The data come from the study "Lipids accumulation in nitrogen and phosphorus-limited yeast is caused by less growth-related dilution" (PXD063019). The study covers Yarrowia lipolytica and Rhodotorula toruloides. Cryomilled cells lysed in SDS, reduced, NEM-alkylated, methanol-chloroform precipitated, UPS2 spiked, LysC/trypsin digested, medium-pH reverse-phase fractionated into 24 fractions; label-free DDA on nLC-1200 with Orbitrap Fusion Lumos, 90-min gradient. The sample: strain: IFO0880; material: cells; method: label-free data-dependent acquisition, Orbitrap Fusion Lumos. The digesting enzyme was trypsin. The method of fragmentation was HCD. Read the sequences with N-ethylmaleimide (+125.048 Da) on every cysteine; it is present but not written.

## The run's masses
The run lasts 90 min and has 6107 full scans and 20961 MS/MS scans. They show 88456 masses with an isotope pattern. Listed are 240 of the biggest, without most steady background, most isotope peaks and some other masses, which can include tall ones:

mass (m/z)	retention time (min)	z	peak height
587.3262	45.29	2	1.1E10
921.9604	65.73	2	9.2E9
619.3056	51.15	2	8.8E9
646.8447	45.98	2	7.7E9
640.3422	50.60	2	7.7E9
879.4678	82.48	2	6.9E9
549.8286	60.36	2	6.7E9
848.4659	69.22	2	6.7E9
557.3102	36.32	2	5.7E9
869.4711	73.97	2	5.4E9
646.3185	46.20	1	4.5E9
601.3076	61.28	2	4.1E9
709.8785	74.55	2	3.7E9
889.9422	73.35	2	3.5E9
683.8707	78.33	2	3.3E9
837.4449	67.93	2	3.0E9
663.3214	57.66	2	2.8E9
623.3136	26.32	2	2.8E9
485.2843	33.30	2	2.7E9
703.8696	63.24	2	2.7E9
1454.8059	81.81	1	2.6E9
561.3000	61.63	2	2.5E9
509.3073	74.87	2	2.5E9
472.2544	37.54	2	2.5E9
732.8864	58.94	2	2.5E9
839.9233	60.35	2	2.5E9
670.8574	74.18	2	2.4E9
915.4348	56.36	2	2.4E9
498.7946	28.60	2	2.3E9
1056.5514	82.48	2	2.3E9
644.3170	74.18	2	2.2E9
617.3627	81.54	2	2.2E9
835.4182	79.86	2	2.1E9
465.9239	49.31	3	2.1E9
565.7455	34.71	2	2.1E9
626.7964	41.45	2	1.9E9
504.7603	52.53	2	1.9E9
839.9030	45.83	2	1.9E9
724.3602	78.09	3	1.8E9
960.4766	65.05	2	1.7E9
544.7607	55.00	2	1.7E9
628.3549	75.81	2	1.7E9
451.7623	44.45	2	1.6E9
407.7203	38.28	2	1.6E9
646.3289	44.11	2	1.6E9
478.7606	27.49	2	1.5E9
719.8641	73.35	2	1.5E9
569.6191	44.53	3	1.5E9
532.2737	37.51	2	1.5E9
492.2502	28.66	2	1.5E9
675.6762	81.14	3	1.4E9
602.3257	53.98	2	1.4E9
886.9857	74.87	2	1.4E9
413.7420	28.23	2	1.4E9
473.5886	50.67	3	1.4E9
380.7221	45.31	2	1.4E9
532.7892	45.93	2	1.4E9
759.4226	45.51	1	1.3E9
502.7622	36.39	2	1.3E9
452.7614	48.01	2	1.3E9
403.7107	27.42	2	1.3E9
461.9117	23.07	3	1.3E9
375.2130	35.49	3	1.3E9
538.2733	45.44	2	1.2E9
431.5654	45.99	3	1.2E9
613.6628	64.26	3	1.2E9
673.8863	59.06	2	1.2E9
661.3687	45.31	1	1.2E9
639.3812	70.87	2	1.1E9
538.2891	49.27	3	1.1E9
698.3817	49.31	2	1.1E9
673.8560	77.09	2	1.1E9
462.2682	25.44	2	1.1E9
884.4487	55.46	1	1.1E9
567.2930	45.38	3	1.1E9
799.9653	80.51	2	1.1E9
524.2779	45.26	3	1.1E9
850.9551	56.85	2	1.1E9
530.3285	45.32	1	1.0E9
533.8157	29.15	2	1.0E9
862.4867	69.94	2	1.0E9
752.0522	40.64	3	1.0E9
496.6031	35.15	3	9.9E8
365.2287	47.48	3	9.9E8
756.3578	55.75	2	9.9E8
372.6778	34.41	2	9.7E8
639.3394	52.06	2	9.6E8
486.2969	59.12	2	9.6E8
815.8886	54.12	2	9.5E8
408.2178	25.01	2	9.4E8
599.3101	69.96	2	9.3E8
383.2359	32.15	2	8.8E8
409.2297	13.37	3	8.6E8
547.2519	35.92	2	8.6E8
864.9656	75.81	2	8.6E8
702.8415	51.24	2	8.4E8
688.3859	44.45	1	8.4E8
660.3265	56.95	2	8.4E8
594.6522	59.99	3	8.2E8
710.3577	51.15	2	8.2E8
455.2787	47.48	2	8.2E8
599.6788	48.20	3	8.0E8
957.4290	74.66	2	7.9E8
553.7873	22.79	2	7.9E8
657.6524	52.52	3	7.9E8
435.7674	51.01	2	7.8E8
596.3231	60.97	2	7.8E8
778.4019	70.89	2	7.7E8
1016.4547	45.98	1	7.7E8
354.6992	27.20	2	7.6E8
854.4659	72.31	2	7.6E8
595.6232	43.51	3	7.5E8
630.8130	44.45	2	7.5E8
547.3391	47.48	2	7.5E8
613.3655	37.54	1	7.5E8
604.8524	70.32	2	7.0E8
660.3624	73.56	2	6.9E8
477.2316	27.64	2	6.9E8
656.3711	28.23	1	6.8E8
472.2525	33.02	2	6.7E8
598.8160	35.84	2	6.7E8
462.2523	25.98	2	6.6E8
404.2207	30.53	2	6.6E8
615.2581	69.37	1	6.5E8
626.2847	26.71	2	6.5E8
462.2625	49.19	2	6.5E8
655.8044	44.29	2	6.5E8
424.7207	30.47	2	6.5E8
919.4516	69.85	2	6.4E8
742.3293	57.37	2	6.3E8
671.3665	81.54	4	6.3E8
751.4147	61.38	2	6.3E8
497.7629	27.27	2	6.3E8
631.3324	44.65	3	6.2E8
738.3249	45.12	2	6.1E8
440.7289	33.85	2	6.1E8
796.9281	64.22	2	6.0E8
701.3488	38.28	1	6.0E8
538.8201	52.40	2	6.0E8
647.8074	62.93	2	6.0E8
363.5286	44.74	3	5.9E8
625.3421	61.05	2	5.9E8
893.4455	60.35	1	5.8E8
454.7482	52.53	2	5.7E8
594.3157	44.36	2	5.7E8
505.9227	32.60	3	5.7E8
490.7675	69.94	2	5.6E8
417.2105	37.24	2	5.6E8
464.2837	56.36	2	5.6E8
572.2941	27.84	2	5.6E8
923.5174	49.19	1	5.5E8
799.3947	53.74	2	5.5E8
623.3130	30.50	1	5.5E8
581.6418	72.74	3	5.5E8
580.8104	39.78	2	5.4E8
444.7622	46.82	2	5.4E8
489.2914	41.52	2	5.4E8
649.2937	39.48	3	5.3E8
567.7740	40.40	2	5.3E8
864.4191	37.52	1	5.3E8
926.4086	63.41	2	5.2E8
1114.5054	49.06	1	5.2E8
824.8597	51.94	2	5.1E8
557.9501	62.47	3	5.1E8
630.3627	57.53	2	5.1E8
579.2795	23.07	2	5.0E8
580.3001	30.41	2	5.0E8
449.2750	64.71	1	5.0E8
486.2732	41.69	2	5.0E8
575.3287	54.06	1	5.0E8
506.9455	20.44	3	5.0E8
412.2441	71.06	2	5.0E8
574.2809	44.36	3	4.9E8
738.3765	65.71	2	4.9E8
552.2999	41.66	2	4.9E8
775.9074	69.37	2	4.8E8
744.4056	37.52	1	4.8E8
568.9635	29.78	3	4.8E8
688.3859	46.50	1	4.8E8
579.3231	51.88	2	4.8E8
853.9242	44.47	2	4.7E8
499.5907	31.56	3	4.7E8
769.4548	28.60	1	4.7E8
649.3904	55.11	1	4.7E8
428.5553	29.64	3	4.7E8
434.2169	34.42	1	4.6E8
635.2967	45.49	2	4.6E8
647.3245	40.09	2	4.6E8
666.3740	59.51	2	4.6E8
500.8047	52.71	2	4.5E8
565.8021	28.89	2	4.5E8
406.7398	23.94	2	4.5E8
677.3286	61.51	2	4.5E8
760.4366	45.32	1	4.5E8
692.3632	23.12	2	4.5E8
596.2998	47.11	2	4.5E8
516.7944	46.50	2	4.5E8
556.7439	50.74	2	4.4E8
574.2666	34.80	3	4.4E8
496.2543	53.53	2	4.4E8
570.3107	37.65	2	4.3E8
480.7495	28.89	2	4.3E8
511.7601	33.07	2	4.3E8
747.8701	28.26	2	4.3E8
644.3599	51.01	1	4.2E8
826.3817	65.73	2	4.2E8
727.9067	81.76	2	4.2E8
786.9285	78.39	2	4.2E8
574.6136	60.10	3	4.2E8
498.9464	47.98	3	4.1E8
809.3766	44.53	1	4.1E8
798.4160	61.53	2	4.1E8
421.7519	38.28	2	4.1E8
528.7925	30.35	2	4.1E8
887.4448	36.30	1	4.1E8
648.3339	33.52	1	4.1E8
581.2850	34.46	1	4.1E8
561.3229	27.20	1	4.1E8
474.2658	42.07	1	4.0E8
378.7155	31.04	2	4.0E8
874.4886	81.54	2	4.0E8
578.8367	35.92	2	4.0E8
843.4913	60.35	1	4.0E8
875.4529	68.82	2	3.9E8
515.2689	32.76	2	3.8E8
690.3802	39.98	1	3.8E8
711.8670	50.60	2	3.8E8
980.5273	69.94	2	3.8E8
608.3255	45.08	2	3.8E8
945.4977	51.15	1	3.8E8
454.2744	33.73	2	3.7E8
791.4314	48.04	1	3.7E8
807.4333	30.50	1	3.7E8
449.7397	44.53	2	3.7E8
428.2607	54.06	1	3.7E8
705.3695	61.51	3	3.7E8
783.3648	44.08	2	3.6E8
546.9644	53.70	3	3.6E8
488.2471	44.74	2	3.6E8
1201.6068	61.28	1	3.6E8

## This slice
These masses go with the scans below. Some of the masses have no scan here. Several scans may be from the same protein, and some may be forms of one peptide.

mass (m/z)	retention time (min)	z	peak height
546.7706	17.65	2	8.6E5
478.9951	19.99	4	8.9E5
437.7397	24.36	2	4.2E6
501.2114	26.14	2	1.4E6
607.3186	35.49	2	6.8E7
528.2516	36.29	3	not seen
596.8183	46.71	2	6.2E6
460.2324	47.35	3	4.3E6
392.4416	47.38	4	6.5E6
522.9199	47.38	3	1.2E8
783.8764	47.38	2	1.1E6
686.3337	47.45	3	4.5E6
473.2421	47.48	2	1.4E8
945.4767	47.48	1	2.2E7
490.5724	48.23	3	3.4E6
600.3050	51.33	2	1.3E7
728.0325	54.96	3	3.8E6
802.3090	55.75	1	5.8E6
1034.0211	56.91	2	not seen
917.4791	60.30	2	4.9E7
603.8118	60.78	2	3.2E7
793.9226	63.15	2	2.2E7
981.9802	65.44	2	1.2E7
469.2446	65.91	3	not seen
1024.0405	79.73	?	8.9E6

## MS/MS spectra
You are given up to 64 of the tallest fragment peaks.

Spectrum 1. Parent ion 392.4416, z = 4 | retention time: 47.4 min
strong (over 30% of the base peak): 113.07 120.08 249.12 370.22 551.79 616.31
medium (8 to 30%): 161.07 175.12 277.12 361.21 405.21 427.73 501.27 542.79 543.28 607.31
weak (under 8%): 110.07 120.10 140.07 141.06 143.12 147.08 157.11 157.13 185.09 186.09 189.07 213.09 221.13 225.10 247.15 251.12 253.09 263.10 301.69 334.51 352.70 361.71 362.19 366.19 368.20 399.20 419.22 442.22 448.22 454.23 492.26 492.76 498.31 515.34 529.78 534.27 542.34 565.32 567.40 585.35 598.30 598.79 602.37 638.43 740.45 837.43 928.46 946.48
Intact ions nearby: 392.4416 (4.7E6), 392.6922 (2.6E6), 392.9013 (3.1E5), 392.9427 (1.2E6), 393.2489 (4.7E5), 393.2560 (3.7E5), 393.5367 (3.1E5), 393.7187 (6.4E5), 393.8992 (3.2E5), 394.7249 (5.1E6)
Putative IDs: {"GMFETFDHSAIRR": "99%"}
Protein: quinol--cytochrome-c reductase (RHTO0S_01e16226g, A0A061AGC8)
Annotation: 110.07: immonium H, 120.08: immonium F, 157.11: y1-H2O, 161.07: a2, 175.12: y1, 189.07: b2, 221.13: int TF-CO, 225.10: int HS, 247.15: y6+++, 249.12: int TF, 253.09: int DH, 263.10: int FD, 277.12: int FE, 301.69: y5++, 334.51: y8+++, 361.21: y6-H2O++, 361.71: y6-NH3++, 368.20: y9+++, 370.22: y6++, 419.22: y7-NH3++, 427.73: y7++, 492.26: y8-H2O++, 492.76: y8-NH3++, 498.31: y4-NH3, 501.27: y8++, 515.34: y4, 542.79: y9-H2O++, 543.28: y9-NH3++, 551.79: y9++, 585.35: y5-NH3, 602.37: y5, 607.31: y10-H2O++, 616.31: y10++, 837.43: y7-NH3

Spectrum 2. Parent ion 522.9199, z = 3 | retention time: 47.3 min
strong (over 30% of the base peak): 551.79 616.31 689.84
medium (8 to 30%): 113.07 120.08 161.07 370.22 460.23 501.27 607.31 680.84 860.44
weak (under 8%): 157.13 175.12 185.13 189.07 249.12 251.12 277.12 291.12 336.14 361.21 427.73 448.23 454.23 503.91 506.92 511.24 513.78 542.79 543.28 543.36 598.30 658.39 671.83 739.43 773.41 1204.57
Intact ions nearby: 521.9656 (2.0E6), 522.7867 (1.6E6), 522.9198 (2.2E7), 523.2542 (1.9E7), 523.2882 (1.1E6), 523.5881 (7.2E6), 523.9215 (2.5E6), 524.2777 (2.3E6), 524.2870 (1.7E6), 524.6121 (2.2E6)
Same neutral mass as scan 1, at another charge and at about the same time. Recurring here: scan 1's b2, y1, y6++, y7++, y8++, y9++ and y10++.
Putative IDs: {"GMFETFDHSAIRR": "99%"}
Protein: quinol--cytochrome-c reductase (RHTO0S_01e16226g, A0A061AGC8)
Annotation: 120.08: immonium F, 157.13: int AI-CO, 161.07: a2, 175.12: y1, 185.13: int AI, 189.07: b2, 249.12: int TF, 277.12: int FE, 336.14: b3, 361.21: y6-H2O++, 370.22: y6++, 427.73: y7++, 460.23: y11+++, 501.27: y8++, 503.91: y12+++, 542.79: y9-H2O++, 543.28: y9-NH3++, 551.79: y9++, 607.31: y10-H2O++, 616.31: y10++, 680.84: y11-H2O++, 689.84: y11++, 739.43: y6

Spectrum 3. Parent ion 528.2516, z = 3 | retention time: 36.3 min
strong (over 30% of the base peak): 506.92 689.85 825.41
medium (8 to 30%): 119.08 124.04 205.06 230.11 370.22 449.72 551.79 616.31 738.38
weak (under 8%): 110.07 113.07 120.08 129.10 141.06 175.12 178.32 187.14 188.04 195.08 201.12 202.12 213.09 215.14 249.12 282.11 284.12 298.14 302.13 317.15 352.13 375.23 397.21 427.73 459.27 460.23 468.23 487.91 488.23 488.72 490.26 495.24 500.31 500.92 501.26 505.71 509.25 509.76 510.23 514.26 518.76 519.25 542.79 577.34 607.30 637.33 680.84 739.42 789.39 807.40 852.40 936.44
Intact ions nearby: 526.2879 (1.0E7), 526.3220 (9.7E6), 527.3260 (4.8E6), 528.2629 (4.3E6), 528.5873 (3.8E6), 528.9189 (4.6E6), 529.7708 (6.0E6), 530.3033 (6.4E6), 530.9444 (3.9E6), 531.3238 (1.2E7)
Against scan 2, the neutral mass is about 16.00 Da heavier. Shared peaks include scan 2's y6, y6++, y7++, y8++, y9++, y10++, y11++ and y11+++. Moved by the same mass, divided by the ion's charge: scan 2's b2 to 205.06, b3 to 352.13, y12+++ to 509.25.
Putative IDs: {"GM[Oxidation]FETFDHSAIRR": "99%"}
Protein: quinol--cytochrome-c reductase (RHTO0S_01e16226g, A0A061AGC8)
Annotation: 110.07: immonium H, 120.08: immonium F, 141.06: b2-CH4SO, 175.12: y1, 205.06: b2, 352.13: b3, 370.22: y6++, 427.73: y7++, 460.23: y11+++, 501.26: y8++, 506.92: precursor-CH4SO+++, 509.25: y12+++, 542.79: y9-H2O++, 551.79: y9++, 607.30: y10-H2O++, 616.31: y10++, 680.84: y11-H2O++, 689.85: y11++, 739.42: y6
Likely also present: TQSTFDSLR (2+), giving 230.11: b2, 317.15: b3, 375.23: y3, 490.26: y4, 637.33: y5, 738.38: y6, 825.41: y7

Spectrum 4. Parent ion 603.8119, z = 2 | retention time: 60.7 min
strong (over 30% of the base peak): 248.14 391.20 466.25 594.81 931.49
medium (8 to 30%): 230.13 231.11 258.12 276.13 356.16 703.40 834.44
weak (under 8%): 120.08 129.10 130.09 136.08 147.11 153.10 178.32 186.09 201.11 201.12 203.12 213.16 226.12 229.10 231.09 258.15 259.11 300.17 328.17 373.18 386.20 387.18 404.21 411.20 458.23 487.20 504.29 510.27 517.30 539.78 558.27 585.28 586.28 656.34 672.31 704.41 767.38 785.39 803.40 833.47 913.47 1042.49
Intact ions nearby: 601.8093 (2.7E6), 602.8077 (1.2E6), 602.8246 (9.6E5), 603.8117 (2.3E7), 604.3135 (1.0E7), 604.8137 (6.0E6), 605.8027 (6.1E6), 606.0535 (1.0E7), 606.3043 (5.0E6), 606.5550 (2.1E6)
Putative IDs: {"QFPMVSLQEK": "99%"}
Protein: BY PROTMAP: gi|472586533|gb|EMS24052.1| transcription factor TFIIA complex subunit Toa1 [Rhodosporidium toruloides NP11] gi|647397936|emb|CDR41382.1| RHTO0S06e01332g1_1 [Rhodosporidium toruloides] (FGENESH: predicted gene_2.55, A0A0K3C950)
Annotation: 120.08: immonium F, 129.10: y1-H2O, 130.09: y1-NH3, 147.11: y1, 201.11: int PM-CO, 201.12: int SL, 229.10: int PM, 248.14: a2, 258.12: b2-H2O, 259.11: b2-NH3, 276.13: b2, 328.17: int PMV, 356.16: b3-NH3, 386.20: y3-H2O, 387.18: y3-NH3, 404.21: y3, 458.23: int SLQE, 466.25: y8++, 487.20: b4-NH3, 517.30: y4, 539.78: y9++, 585.28: b5-H2O, 594.81: precursor-H2O++, 656.34: int PMVSLQ, 672.31: b6-H2O, 703.40: y6, 834.44: y7, 913.47: b8-H2O, 1042.49: b9-H2O

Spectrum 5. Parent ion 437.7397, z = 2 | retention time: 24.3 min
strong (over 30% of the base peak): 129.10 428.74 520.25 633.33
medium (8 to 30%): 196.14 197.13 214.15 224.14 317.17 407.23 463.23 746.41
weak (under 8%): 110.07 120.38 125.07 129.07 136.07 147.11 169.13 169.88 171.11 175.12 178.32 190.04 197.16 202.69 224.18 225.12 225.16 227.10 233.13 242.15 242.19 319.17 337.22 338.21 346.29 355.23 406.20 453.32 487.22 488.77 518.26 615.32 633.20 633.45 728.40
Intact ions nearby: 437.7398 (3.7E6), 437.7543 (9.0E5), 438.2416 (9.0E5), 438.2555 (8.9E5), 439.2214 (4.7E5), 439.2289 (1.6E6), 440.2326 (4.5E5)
Putative IDs: {"QLLGGSSGR": "99%"}
Protein: Alpha/Beta hydrolase fold (AAT19DRAFT_11711, A0A2S9ZWC8)
Annotation: 171.11: int LG, 175.12: y1, 214.15: a2, 224.14: b2-H2O, 225.12: b2-NH3, 242.15: b2, 317.17: y7++, 319.17: y3, 337.22: b3-H2O, 338.21: b3-NH3, 355.23: b3, 406.20: y4, 428.74: precursor-H2O++, 463.23: y5, 520.25: y6, 615.32: y7-H2O, 633.33: y7, 728.40: y8-H2O, 746.41: y8

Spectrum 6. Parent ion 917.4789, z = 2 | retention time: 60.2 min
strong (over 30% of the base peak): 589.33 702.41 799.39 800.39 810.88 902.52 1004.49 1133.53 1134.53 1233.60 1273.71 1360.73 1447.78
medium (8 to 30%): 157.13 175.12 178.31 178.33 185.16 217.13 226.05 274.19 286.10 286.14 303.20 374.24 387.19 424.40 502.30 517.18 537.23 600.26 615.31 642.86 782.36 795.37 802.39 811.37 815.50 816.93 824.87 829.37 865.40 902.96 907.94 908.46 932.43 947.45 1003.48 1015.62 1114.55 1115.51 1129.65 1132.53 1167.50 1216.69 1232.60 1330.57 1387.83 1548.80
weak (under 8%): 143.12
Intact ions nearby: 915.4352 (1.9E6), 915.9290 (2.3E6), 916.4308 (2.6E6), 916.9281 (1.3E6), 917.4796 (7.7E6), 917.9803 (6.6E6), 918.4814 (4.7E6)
Putative IDs: {"VADTSSGSNLSLLSQAGVK": "99%"}
Protein: Transcription factor (Rt10032_c09g4053, A0A511KJJ2)
Annotation: 143.12: a2, 286.14: b3, 303.20: y3, 374.24: y4, 387.19: b4, 502.30: y5, 589.33: y6, 600.26: b7-H2O, 702.41: y7, 815.50: y8, 902.52: y9, 908.46: precursor-H2O++, 932.43: b10, 1015.62: y10, 1114.55: b12-H2O, 1115.51: b12-NH3, 1129.65: y11, 1132.53: b12, 1216.69: y12, 1273.71: y13, 1360.73: y14, 1447.78: y15, 1548.80: y16

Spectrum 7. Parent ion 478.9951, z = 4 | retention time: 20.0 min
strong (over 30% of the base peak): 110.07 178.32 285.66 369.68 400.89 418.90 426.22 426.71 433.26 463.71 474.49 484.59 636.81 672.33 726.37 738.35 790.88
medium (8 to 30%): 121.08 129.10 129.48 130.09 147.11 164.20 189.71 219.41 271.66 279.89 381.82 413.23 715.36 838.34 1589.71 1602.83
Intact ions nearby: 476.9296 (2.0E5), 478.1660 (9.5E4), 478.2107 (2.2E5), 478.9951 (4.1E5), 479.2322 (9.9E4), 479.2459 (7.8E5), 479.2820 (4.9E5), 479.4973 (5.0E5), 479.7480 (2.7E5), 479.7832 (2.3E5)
Putative IDs: {"RYLHATNRGPVADEADK": "90%"}
Protein: Aconitate hydratase (Rt10032_c11g4609, A0A511KJN2)
Annotation: 110.07: immonium H, 129.10: y1-H2O, 130.09: y1-NH3, 147.11: y1, 285.66: b4++, 433.26: b3, 474.49: precursor-H2O++++, 484.59: b13+++, 636.81: y12++, 672.33: y13++, 726.37: b13++, 790.88: b14++

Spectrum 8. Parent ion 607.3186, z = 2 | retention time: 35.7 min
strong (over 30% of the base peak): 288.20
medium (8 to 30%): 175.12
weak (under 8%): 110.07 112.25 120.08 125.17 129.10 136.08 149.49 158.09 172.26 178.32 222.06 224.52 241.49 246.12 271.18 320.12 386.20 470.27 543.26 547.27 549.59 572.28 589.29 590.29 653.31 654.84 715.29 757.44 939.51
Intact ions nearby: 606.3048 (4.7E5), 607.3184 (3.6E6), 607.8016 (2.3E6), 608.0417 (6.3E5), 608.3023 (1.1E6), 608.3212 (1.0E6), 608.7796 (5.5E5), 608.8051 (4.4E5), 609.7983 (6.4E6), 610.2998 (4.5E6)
Putative IDs: no confident match

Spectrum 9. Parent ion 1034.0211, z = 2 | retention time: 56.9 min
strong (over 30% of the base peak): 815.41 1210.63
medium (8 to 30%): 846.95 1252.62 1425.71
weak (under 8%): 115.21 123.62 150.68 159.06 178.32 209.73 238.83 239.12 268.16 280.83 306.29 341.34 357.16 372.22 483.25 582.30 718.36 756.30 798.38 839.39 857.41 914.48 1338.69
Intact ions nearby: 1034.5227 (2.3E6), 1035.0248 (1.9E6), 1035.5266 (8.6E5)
Putative IDs: {"WSTPAVSQPQAVPPGQGGFR": "90%"}
Protein: DNA 3'-5' helicase (FGENESH: predicted gene_15.198, A0A0K3CUU3)
Annotation: 268.16: int PAV, 357.16: b3-H2O, 483.25: int PAVSQ, 718.36: y7, 798.38: y8-NH3, 815.41: y8, 839.39: b8-H2O, 846.95: y17++, 857.41: b8, 914.48: y9, 1210.63: y12, 1252.62: b12, 1338.69: y13, 1425.71: y14

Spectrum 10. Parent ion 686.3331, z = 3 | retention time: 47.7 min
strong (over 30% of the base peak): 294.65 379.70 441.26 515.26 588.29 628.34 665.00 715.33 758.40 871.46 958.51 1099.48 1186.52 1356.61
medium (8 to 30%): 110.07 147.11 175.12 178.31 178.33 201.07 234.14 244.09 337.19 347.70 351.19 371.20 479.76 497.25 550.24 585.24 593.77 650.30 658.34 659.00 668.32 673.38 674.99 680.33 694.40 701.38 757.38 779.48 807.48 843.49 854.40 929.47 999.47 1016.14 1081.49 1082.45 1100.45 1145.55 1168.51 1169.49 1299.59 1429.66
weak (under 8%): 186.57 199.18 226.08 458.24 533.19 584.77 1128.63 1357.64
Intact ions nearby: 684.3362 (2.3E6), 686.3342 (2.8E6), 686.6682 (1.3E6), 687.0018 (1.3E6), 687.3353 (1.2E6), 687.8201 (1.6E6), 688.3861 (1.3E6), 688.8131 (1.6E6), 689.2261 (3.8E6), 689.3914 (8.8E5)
Putative IDs: {"RGVQM[Oxidation]IGLSCNELGSHSK": "99%"}
Protein: RHTO0S05e06348g1_1 (RHTO0S_05e06348g, A0A061AZ67)
Annotation: 110.07: immonium H, 147.11: y1, 226.08: int NE-H2O, 234.14: y2, 244.09: int NE, 294.65: b5++, 351.19: b6++, 371.20: y3, 379.70: b7++, 441.26: b4, 458.24: y4, 479.76: b9++, 497.25: y5-H2O, 515.26: y5, 550.24: y9++, 585.24: y10-NH3++, 588.29: b5, 593.77: y10++, 628.34: y6, 650.30: y11++, 665.00: precursor-CH4SO+++, 673.38: a6, 680.33: precursor-H2O+++, 694.40: b7-CH4SO, 701.38: b6, 715.33: b12++, 757.38: y7, 758.40: b7, 807.48: b8-CH4SO, 854.40: y8-NH3, 958.51: b9, 1081.49: y9-H2O, 1082.45: y9-NH3, 1099.48: y9, 1168.51: y10-H2O, 1169.49: y10-NH3, 1186.52: y10, 1299.59: y11, 1356.61: y12, 1429.66: b12

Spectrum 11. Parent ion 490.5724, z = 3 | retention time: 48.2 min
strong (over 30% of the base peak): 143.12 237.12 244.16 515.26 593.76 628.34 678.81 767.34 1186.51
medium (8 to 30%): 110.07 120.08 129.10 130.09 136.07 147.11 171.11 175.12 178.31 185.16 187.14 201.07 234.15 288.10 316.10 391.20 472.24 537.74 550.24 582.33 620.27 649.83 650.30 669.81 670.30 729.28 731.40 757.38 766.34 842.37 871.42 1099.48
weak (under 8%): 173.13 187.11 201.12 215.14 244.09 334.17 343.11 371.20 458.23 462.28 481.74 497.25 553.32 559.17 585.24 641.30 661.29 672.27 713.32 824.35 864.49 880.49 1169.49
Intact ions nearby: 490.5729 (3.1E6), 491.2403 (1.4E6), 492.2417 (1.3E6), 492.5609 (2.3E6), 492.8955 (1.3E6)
Relative to scan 10, the neutral mass is about 587.28 Da lighter. Recurring here: that scan's y5, y6, y7, y9, y9++, y10, y10++ and y11++. Shifted by that mass: scan 10's b7 to 171.11 (b2 here), b12 to 842.37 (b7 here).
Putative IDs: {"IGLSCNELGSHSK": "99%"}
Protein: RHTO0S05e06348g1_1 (RHTO0S_05e06348g, A0A061AZ67)
Annotation: 110.07: immonium H, 129.10: y1-H2O, 130.09: y1-NH3, 143.12: a2, 147.11: y1, 171.11: b2, 173.13: int LS-CO, 201.12: int LS, 234.15: y2, 244.09: int NE, 288.10: int SC-CO, 316.10: int SC, 371.20: y3, 458.23: y4, 497.25: y5-H2O, 515.26: y5, 550.24: y9++, 585.24: y10-NH3++, 593.76: y10++, 628.34: y6, 641.30: y11-H2O++, 650.30: y11++, 669.81: y12-H2O++, 670.30: y12-NH3++, 678.81: y12++, 713.32: b6, 757.38: y7, 824.35: b7-H2O, 842.37: b7, 871.42: y8, 1099.48: y9, 1169.49: y10-NH3, 1186.51: y10

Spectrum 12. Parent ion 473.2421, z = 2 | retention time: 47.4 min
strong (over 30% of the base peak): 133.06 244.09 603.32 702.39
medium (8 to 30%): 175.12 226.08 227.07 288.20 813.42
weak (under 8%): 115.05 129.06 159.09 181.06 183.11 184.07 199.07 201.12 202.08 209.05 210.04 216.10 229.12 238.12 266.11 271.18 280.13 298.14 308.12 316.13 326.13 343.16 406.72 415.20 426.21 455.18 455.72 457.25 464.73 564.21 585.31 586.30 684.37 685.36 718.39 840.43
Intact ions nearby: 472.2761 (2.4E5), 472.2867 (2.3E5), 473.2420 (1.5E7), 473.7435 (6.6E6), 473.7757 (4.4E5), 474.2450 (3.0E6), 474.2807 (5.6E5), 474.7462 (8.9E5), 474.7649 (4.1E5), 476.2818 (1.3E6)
Putative IDs: {"DQVEWIR": "95%"}
Protein: Aconitate hydratase (Rt10032_c11g4609, A0A511KJN2)
Annotation: 159.09: immonium W, 175.12: y1, 201.12: int VE-CO, 216.10: a2, 226.08: b2-H2O, 227.07: b2-NH3, 229.12: int VE, 244.09: b2, 271.18: y2-NH3, 288.20: y2, 316.13: int EW, 326.13: b3-NH3, 343.16: b3, 406.72: y6-H2O++, 415.20: int VEW, 455.18: b4-NH3, 457.25: y3-NH3, 464.73: precursor-NH3++, 585.31: y4-H2O, 586.30: y4-NH3, 603.32: y4, 685.36: y5-NH3, 702.39: y5, 813.42: y6-NH3

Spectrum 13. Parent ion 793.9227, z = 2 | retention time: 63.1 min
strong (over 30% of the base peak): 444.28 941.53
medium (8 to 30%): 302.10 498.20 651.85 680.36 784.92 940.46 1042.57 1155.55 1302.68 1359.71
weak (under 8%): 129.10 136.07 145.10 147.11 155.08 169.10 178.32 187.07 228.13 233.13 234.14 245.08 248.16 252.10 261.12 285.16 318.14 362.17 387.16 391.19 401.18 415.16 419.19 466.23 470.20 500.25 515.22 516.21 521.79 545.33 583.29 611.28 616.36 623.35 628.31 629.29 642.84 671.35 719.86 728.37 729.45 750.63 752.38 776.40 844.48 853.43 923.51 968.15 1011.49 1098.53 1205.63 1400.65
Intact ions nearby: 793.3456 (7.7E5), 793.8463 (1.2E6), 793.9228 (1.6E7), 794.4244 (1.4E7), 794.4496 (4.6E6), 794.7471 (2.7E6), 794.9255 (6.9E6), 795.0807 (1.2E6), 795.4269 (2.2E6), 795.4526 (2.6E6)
Putative IDs: {"LNGPFTPDLSTPLSK": "99%"}
Protein: Aconitate hydratase (Rt10032_c11g4609, A0A511KJN2)
Annotation: 129.10: y1-H2O, 147.11: y1, 228.13: b2, 234.14: y2, 285.16: b3, 444.28: y4, 545.33: y5, 642.84: y12-H2O++, 651.85: y12++, 671.35: y13-H2O++, 680.36: y13++, 728.37: y14-H2O++, 784.92: precursor-H2O++, 1205.63: y11, 1302.68: y12, 1359.71: y13

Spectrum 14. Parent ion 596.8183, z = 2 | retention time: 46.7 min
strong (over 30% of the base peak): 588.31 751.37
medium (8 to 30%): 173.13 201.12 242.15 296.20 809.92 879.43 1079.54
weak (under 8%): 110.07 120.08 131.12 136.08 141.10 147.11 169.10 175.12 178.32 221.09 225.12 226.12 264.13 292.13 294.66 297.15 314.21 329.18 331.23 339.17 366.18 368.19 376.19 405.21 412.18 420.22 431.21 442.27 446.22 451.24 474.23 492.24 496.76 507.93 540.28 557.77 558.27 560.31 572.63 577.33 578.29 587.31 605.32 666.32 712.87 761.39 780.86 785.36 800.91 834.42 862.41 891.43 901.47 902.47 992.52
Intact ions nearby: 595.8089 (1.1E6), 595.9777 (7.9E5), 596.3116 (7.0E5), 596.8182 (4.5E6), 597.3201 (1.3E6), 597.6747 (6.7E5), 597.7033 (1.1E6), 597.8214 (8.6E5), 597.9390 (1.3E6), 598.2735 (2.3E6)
Putative IDs: {"LSLQYPASTGR": "99%"}
Protein: RHTO0S05e06348g1_1 (RHTO0S_05e06348g, A0A061AZ67)
Annotation: 136.08: immonium Y, 141.10: int PA-CO, 169.10: int PA, 173.13: a2, 175.12: y1, 201.12: b2, 242.15: int LQ, 264.13: int QY-CO, 292.13: int QY, 294.66: y6++, 296.20: b3-H2O, 314.21: b3, 329.18: int SLQ, 376.19: y7++, 405.21: int LQY, 420.22: y4, 431.21: y8-H2O++, 442.27: b4, 474.23: y5-NH3, 492.24: int SLQY, 496.76: y9++, 587.31: b5-H2O, 588.31: y6, 751.37: y7, 862.41: y8-NH3, 879.43: y8, 992.52: y9, 1079.54: y10

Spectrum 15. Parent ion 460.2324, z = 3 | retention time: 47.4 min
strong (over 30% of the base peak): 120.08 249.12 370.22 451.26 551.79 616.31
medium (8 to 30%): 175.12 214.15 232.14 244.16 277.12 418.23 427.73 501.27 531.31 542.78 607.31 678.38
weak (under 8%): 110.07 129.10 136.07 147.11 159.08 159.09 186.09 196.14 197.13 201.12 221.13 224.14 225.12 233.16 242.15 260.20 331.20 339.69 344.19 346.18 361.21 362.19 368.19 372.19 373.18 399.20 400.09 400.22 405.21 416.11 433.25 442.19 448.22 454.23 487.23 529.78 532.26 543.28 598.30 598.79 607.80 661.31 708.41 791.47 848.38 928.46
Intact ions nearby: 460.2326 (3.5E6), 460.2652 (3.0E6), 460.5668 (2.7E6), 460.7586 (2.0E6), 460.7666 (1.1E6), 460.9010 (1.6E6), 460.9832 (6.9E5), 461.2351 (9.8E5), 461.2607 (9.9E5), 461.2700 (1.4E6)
Relative to scan 1, this peptide measures about 188.06 Da lighter. The peaks in common include scan 1's y1, y6++, y7++, y8++, y9++, y9+++ and y10++.
Putative IDs: {"FETFDHSAIRR": "99%"}
Protein: quinol--cytochrome-c reductase (RHTO0S_01e16226g, A0A061AGC8)
Annotation: 110.07: immonium H, 120.08: immonium F, 159.08: int SA, 175.12: y1, 249.12: a2, 277.12: b2, 361.21: y6-H2O++, 368.19: y9+++, 370.22: y6++, 427.73: y7++, 454.23: precursor-H2O+++, 501.27: y8++, 542.78: y9-H2O++, 543.28: y9-NH3++, 551.79: y9++, 607.31: y10-H2O++, 607.80: y10-NH3++, 616.31: y10++

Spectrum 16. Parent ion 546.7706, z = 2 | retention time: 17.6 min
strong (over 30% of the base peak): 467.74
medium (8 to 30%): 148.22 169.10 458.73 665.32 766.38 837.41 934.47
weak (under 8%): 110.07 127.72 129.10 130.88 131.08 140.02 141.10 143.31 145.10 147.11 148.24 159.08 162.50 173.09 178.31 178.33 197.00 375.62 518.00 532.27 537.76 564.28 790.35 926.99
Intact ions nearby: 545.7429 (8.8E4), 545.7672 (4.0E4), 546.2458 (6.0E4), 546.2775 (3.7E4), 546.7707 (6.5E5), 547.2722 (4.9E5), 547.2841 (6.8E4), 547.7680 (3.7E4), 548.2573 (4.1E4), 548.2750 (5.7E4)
Putative IDs: {"GTPATTSQMAK": "99%"}
Protein: quinol--cytochrome-c reductase (RHTO0S_01e16226g, A0A061AGC8)
Annotation: 129.10: y1-H2O, 131.08: a2, 141.10: int PA-CO, 145.10: int AT-CO, 147.11: y1, 159.08: b2, 169.10: int PA, 173.09: int AT, 458.73: y9-H2O++, 467.74: y9++, 537.76: precursor-H2O++, 564.28: y5, 665.32: y6, 766.38: y7, 837.41: y8, 934.47: y9

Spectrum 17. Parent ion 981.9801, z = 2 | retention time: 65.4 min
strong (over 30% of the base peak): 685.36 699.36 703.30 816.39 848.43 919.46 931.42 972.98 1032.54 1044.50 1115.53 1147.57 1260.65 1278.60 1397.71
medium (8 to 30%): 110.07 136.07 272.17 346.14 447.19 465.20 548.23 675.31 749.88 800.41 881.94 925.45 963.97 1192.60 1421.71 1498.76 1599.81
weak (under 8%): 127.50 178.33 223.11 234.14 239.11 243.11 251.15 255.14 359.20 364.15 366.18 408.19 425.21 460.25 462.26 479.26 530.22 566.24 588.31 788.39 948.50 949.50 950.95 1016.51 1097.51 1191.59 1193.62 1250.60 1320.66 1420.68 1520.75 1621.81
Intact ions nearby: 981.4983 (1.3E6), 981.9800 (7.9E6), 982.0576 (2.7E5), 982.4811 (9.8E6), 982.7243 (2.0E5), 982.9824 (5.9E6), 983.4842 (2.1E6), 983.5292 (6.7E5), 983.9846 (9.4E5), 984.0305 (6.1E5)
Putative IDs: {"[Acetyl]-ASYTTHLDIAYPGATSPR": "99%"}
Protein: Alpha/Beta hydrolase fold (AAT19DRAFT_11711, A0A2S9ZWC8)
Annotation: 110.07: immonium H, 136.07: immonium Y, 239.11: int TH, 251.15: int HL, 255.14: y2-NH3, 272.17: y2, 346.14: b3-H2O, 359.20: y3, 364.15: b3, 366.18: int HLD, 447.19: b4-H2O, 460.25: y4, 465.20: b4, 479.26: int HLDI, 548.23: b5-H2O, 566.24: b5, 588.31: y6, 675.31: a6, 685.36: y7, 699.36: y13++, 703.30: b6, 749.88: y14++, 788.39: a7, 800.41: y15++, 816.39: b7, 848.43: y8, 881.94: y16++, 919.46: y9, 925.45: y17++, 931.42: b8, 972.98: precursor-H2O++, 1032.54: y10, 1044.50: b9, 1115.53: b10, 1147.57: y11, 1250.60: a11, 1260.65: y12, 1278.60: b11, 1397.71: y13, 1498.76: y14, 1599.81: y15
Likely also present: ANGVTVTQGWTTANVLDSK (2+), giving 234.14: y2, 243.11: b3, 462.26: y4, 948.50: y9, 1191.59: y11

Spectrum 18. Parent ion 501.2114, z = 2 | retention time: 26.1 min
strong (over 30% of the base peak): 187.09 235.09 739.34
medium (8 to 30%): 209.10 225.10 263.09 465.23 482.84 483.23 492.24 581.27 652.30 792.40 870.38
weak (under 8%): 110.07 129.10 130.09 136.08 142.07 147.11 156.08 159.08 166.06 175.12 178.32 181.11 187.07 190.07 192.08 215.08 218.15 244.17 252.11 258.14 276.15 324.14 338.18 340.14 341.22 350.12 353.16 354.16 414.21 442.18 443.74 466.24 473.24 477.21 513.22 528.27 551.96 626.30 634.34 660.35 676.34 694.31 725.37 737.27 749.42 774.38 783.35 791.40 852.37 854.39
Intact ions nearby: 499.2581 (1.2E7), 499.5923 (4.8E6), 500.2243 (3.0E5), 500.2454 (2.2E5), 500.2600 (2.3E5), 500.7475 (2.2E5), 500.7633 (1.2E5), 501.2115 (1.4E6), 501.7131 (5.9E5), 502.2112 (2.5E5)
Putative IDs: {"MMSADQYR": "99%"}
Protein: DNA 3'-5' helicase (FGENESH: predicted gene_15.198, A0A0K3CUU3)
Annotation: 136.08: immonium Y, 159.08: int SA, 175.12: y1, 187.07: int AD, 235.09: a2, 263.09: b2, 338.18: y2, 350.12: b3, 466.24: y3, 581.27: y4, 652.30: y5, 739.34: y6, 852.37: y7-H2O, 870.38: y7

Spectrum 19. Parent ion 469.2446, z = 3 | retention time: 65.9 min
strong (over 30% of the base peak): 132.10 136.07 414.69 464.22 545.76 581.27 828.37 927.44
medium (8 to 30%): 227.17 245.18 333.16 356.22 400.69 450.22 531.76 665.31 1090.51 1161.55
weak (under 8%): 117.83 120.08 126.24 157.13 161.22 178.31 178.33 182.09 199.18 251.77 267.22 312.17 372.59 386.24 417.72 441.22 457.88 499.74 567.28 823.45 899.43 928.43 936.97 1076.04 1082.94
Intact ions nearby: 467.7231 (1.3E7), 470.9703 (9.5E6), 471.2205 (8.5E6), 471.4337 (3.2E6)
Putative IDs: {"ARHGGADYVYALL": "99%"}
Protein: quinol--cytochrome-c reductase (RHTO0S_01e16226g, A0A061AGC8)
Annotation: 132.10: y1, 136.07: immonium Y, 227.17: y2-H2O, 245.18: y2, 333.16: b7++, 414.69: b8++, 464.22: b9++, 545.76: b10++, 581.27: b11++, 665.31: b7, 828.37: b8, 927.44: b9, 1090.51: b10, 1161.55: b11

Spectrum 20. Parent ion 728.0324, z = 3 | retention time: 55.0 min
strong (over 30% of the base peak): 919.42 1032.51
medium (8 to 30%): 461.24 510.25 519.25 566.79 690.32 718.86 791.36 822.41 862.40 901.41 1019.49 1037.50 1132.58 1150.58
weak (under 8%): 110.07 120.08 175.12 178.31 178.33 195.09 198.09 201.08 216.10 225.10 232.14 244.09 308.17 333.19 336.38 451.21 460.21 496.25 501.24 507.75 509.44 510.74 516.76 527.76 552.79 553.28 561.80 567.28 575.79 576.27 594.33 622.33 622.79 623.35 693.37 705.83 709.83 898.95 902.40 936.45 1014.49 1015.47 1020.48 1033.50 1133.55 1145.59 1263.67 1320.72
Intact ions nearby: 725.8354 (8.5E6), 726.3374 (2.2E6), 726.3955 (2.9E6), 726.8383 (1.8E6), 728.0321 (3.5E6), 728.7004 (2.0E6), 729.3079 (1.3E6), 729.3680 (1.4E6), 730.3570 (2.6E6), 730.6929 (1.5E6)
Putative IDs: {"GHLSNLAENTLIGATNDQTGR": "99%"}
Protein: Aconitate hydratase (Rt10032_c11g4609, A0A511KJN2)
Annotation: 110.07: immonium H, 175.12: y1, 195.09: b2, 198.09: int NT-H2O, 201.08: int AE, 216.10: int NT, 232.14: y2, 244.09: int EN, 308.17: b3, 333.19: y3, 451.21: y9-H2O++, 460.21: y9++, 461.24: y4, 507.75: y10-H2O++, 510.25: b10-H2O++, 510.74: b10-NH3++, 516.76: y10++, 519.25: b10++, 566.79: b11-H2O++, 567.28: b11-NH3++, 575.79: b11++, 576.27: y5, 594.33: a6, 622.33: b6, 690.32: y6, 693.37: b7, 791.36: y7, 822.41: b8, 862.40: y8, 901.41: y9-H2O, 902.40: y9-NH3, 919.42: y9, 936.45: b9, 1014.49: y10-H2O, 1015.47: y10-NH3, 1019.49: b10-H2O, 1020.48: b10-NH3, 1032.51: y10, 1037.50: b10, 1132.58: b11-H2O, 1133.55: b11-NH3, 1145.59: y11, 1150.58: b11, 1263.67: b12

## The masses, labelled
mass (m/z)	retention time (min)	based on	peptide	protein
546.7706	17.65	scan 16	GTPATTSQMAK	quinol--cytochrome-c reductase (A0A061AGC8)
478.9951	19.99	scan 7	RYLHATNRGPVADEADK	Aconitate hydratase (A0A511KJN2)
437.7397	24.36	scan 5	QLLGGSSGR	Alpha/Beta hydrolase fold (A0A2S9ZWC8)
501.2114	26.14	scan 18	MMSADQYR	DNA 3'-5' helicase (A0A0K3CUU3)
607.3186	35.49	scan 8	unknown	-
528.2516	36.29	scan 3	GM[Oxidation]FETFDHSAIRR	quinol--cytochrome-c reductase (A0A061AGC8)
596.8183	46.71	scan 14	LSLQYPASTGR	RHTO0S05e06348g1_1 (A0A061AZ67)
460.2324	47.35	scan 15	FETFDHSAIRR	quinol--cytochrome-c reductase (A0A061AGC8)
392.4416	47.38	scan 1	GMFETFDHSAIRR	quinol--cytochrome-c reductase (A0A061AGC8)
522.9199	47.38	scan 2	GMFETFDHSAIRR	quinol--cytochrome-c reductase (A0A061AGC8)
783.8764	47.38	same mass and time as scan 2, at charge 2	GMFETFDHSAIRR	quinol--cytochrome-c reductase (A0A061AGC8)
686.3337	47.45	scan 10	RGVQM[Oxidation]IGLSCNELGSHSK	RHTO0S05e06348g1_1 (A0A061AZ67)
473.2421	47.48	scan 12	DQVEWIR	Aconitate hydratase (A0A511KJN2)
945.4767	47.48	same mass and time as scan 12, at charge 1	DQVEWIR	Aconitate hydratase (A0A511KJN2)
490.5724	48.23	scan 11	IGLSCNELGSHSK	RHTO0S05e06348g1_1 (A0A061AZ67)
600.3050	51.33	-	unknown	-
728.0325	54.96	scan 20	GHLSNLAENTLIGATNDQTGR	Aconitate hydratase (A0A511KJN2)
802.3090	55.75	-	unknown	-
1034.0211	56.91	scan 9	WSTPAVSQPQAVPPGQGGFR	DNA 3'-5' helicase (A0A0K3CUU3)
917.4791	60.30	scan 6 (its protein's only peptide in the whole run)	VADTSSGSNLSLLSQAGVK	Transcription factor (A0A511KJJ2) (rests on one peptide)
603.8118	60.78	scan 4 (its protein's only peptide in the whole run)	QFPMVSLQEK	BY PROTMAP: gi|472586533|gb|EMS24052.1| transcription factor TFIIA complex subunit Toa1 [Rhodosporidium toruloides NP11] gi|647397936|emb|CDR41382.1| RHTO0S06e01332g1_1 [Rhodosporidium toruloides] (A0A0K3C950) (rests on one peptide)
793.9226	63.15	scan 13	LNGPFTPDLSTPLSK	Aconitate hydratase (A0A511KJN2)
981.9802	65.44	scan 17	[Acetyl]-ASYTTHLDIAYPGATSPR	Alpha/Beta hydrolase fold (A0A2S9ZWC8)
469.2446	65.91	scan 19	ARHGGADYVYALL	quinol--cytochrome-c reductase (A0A061AGC8)
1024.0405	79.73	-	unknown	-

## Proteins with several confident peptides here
- Scans 1, 2, 3, 15, 16 and 19: 4 peptides of quinol--cytochrome-c reductase (RHTO0S_01e16226g, A0A061AGC8). These scans cover residues 89-101, 192-204 and 247-257 of its 315 residues.
- Scans 5 and 17: 2 peptides of Alpha/Beta hydrolase fold (AAT19DRAFT_11711, A0A2S9ZWC8). These scans cover residues 2-19 and 230-238 of its 288 residues.
- Scans 7, 12, 13 and 20: 4 peptides of Aconitate hydratase (Rt10032_c11g4609, A0A511KJN2). These scans cover residues 585-601, 631-645, 901-921 and 1057-1063 of its 1083 residues.
- Scans 9 and 18: 2 peptides of DNA 3'-5' helicase (FGENESH: predicted gene_15.198, A0A0K3CUU3). These scans cover residues 229-236 and 888-907 of its 1428 residues.
- Scans 10, 11 and 14: 3 peptides of RHTO0S05e06348g1_1 (RHTO0S_05e06348g, A0A061AZ67). These scans cover residues 67-84 and 147-157 of its 220 residues.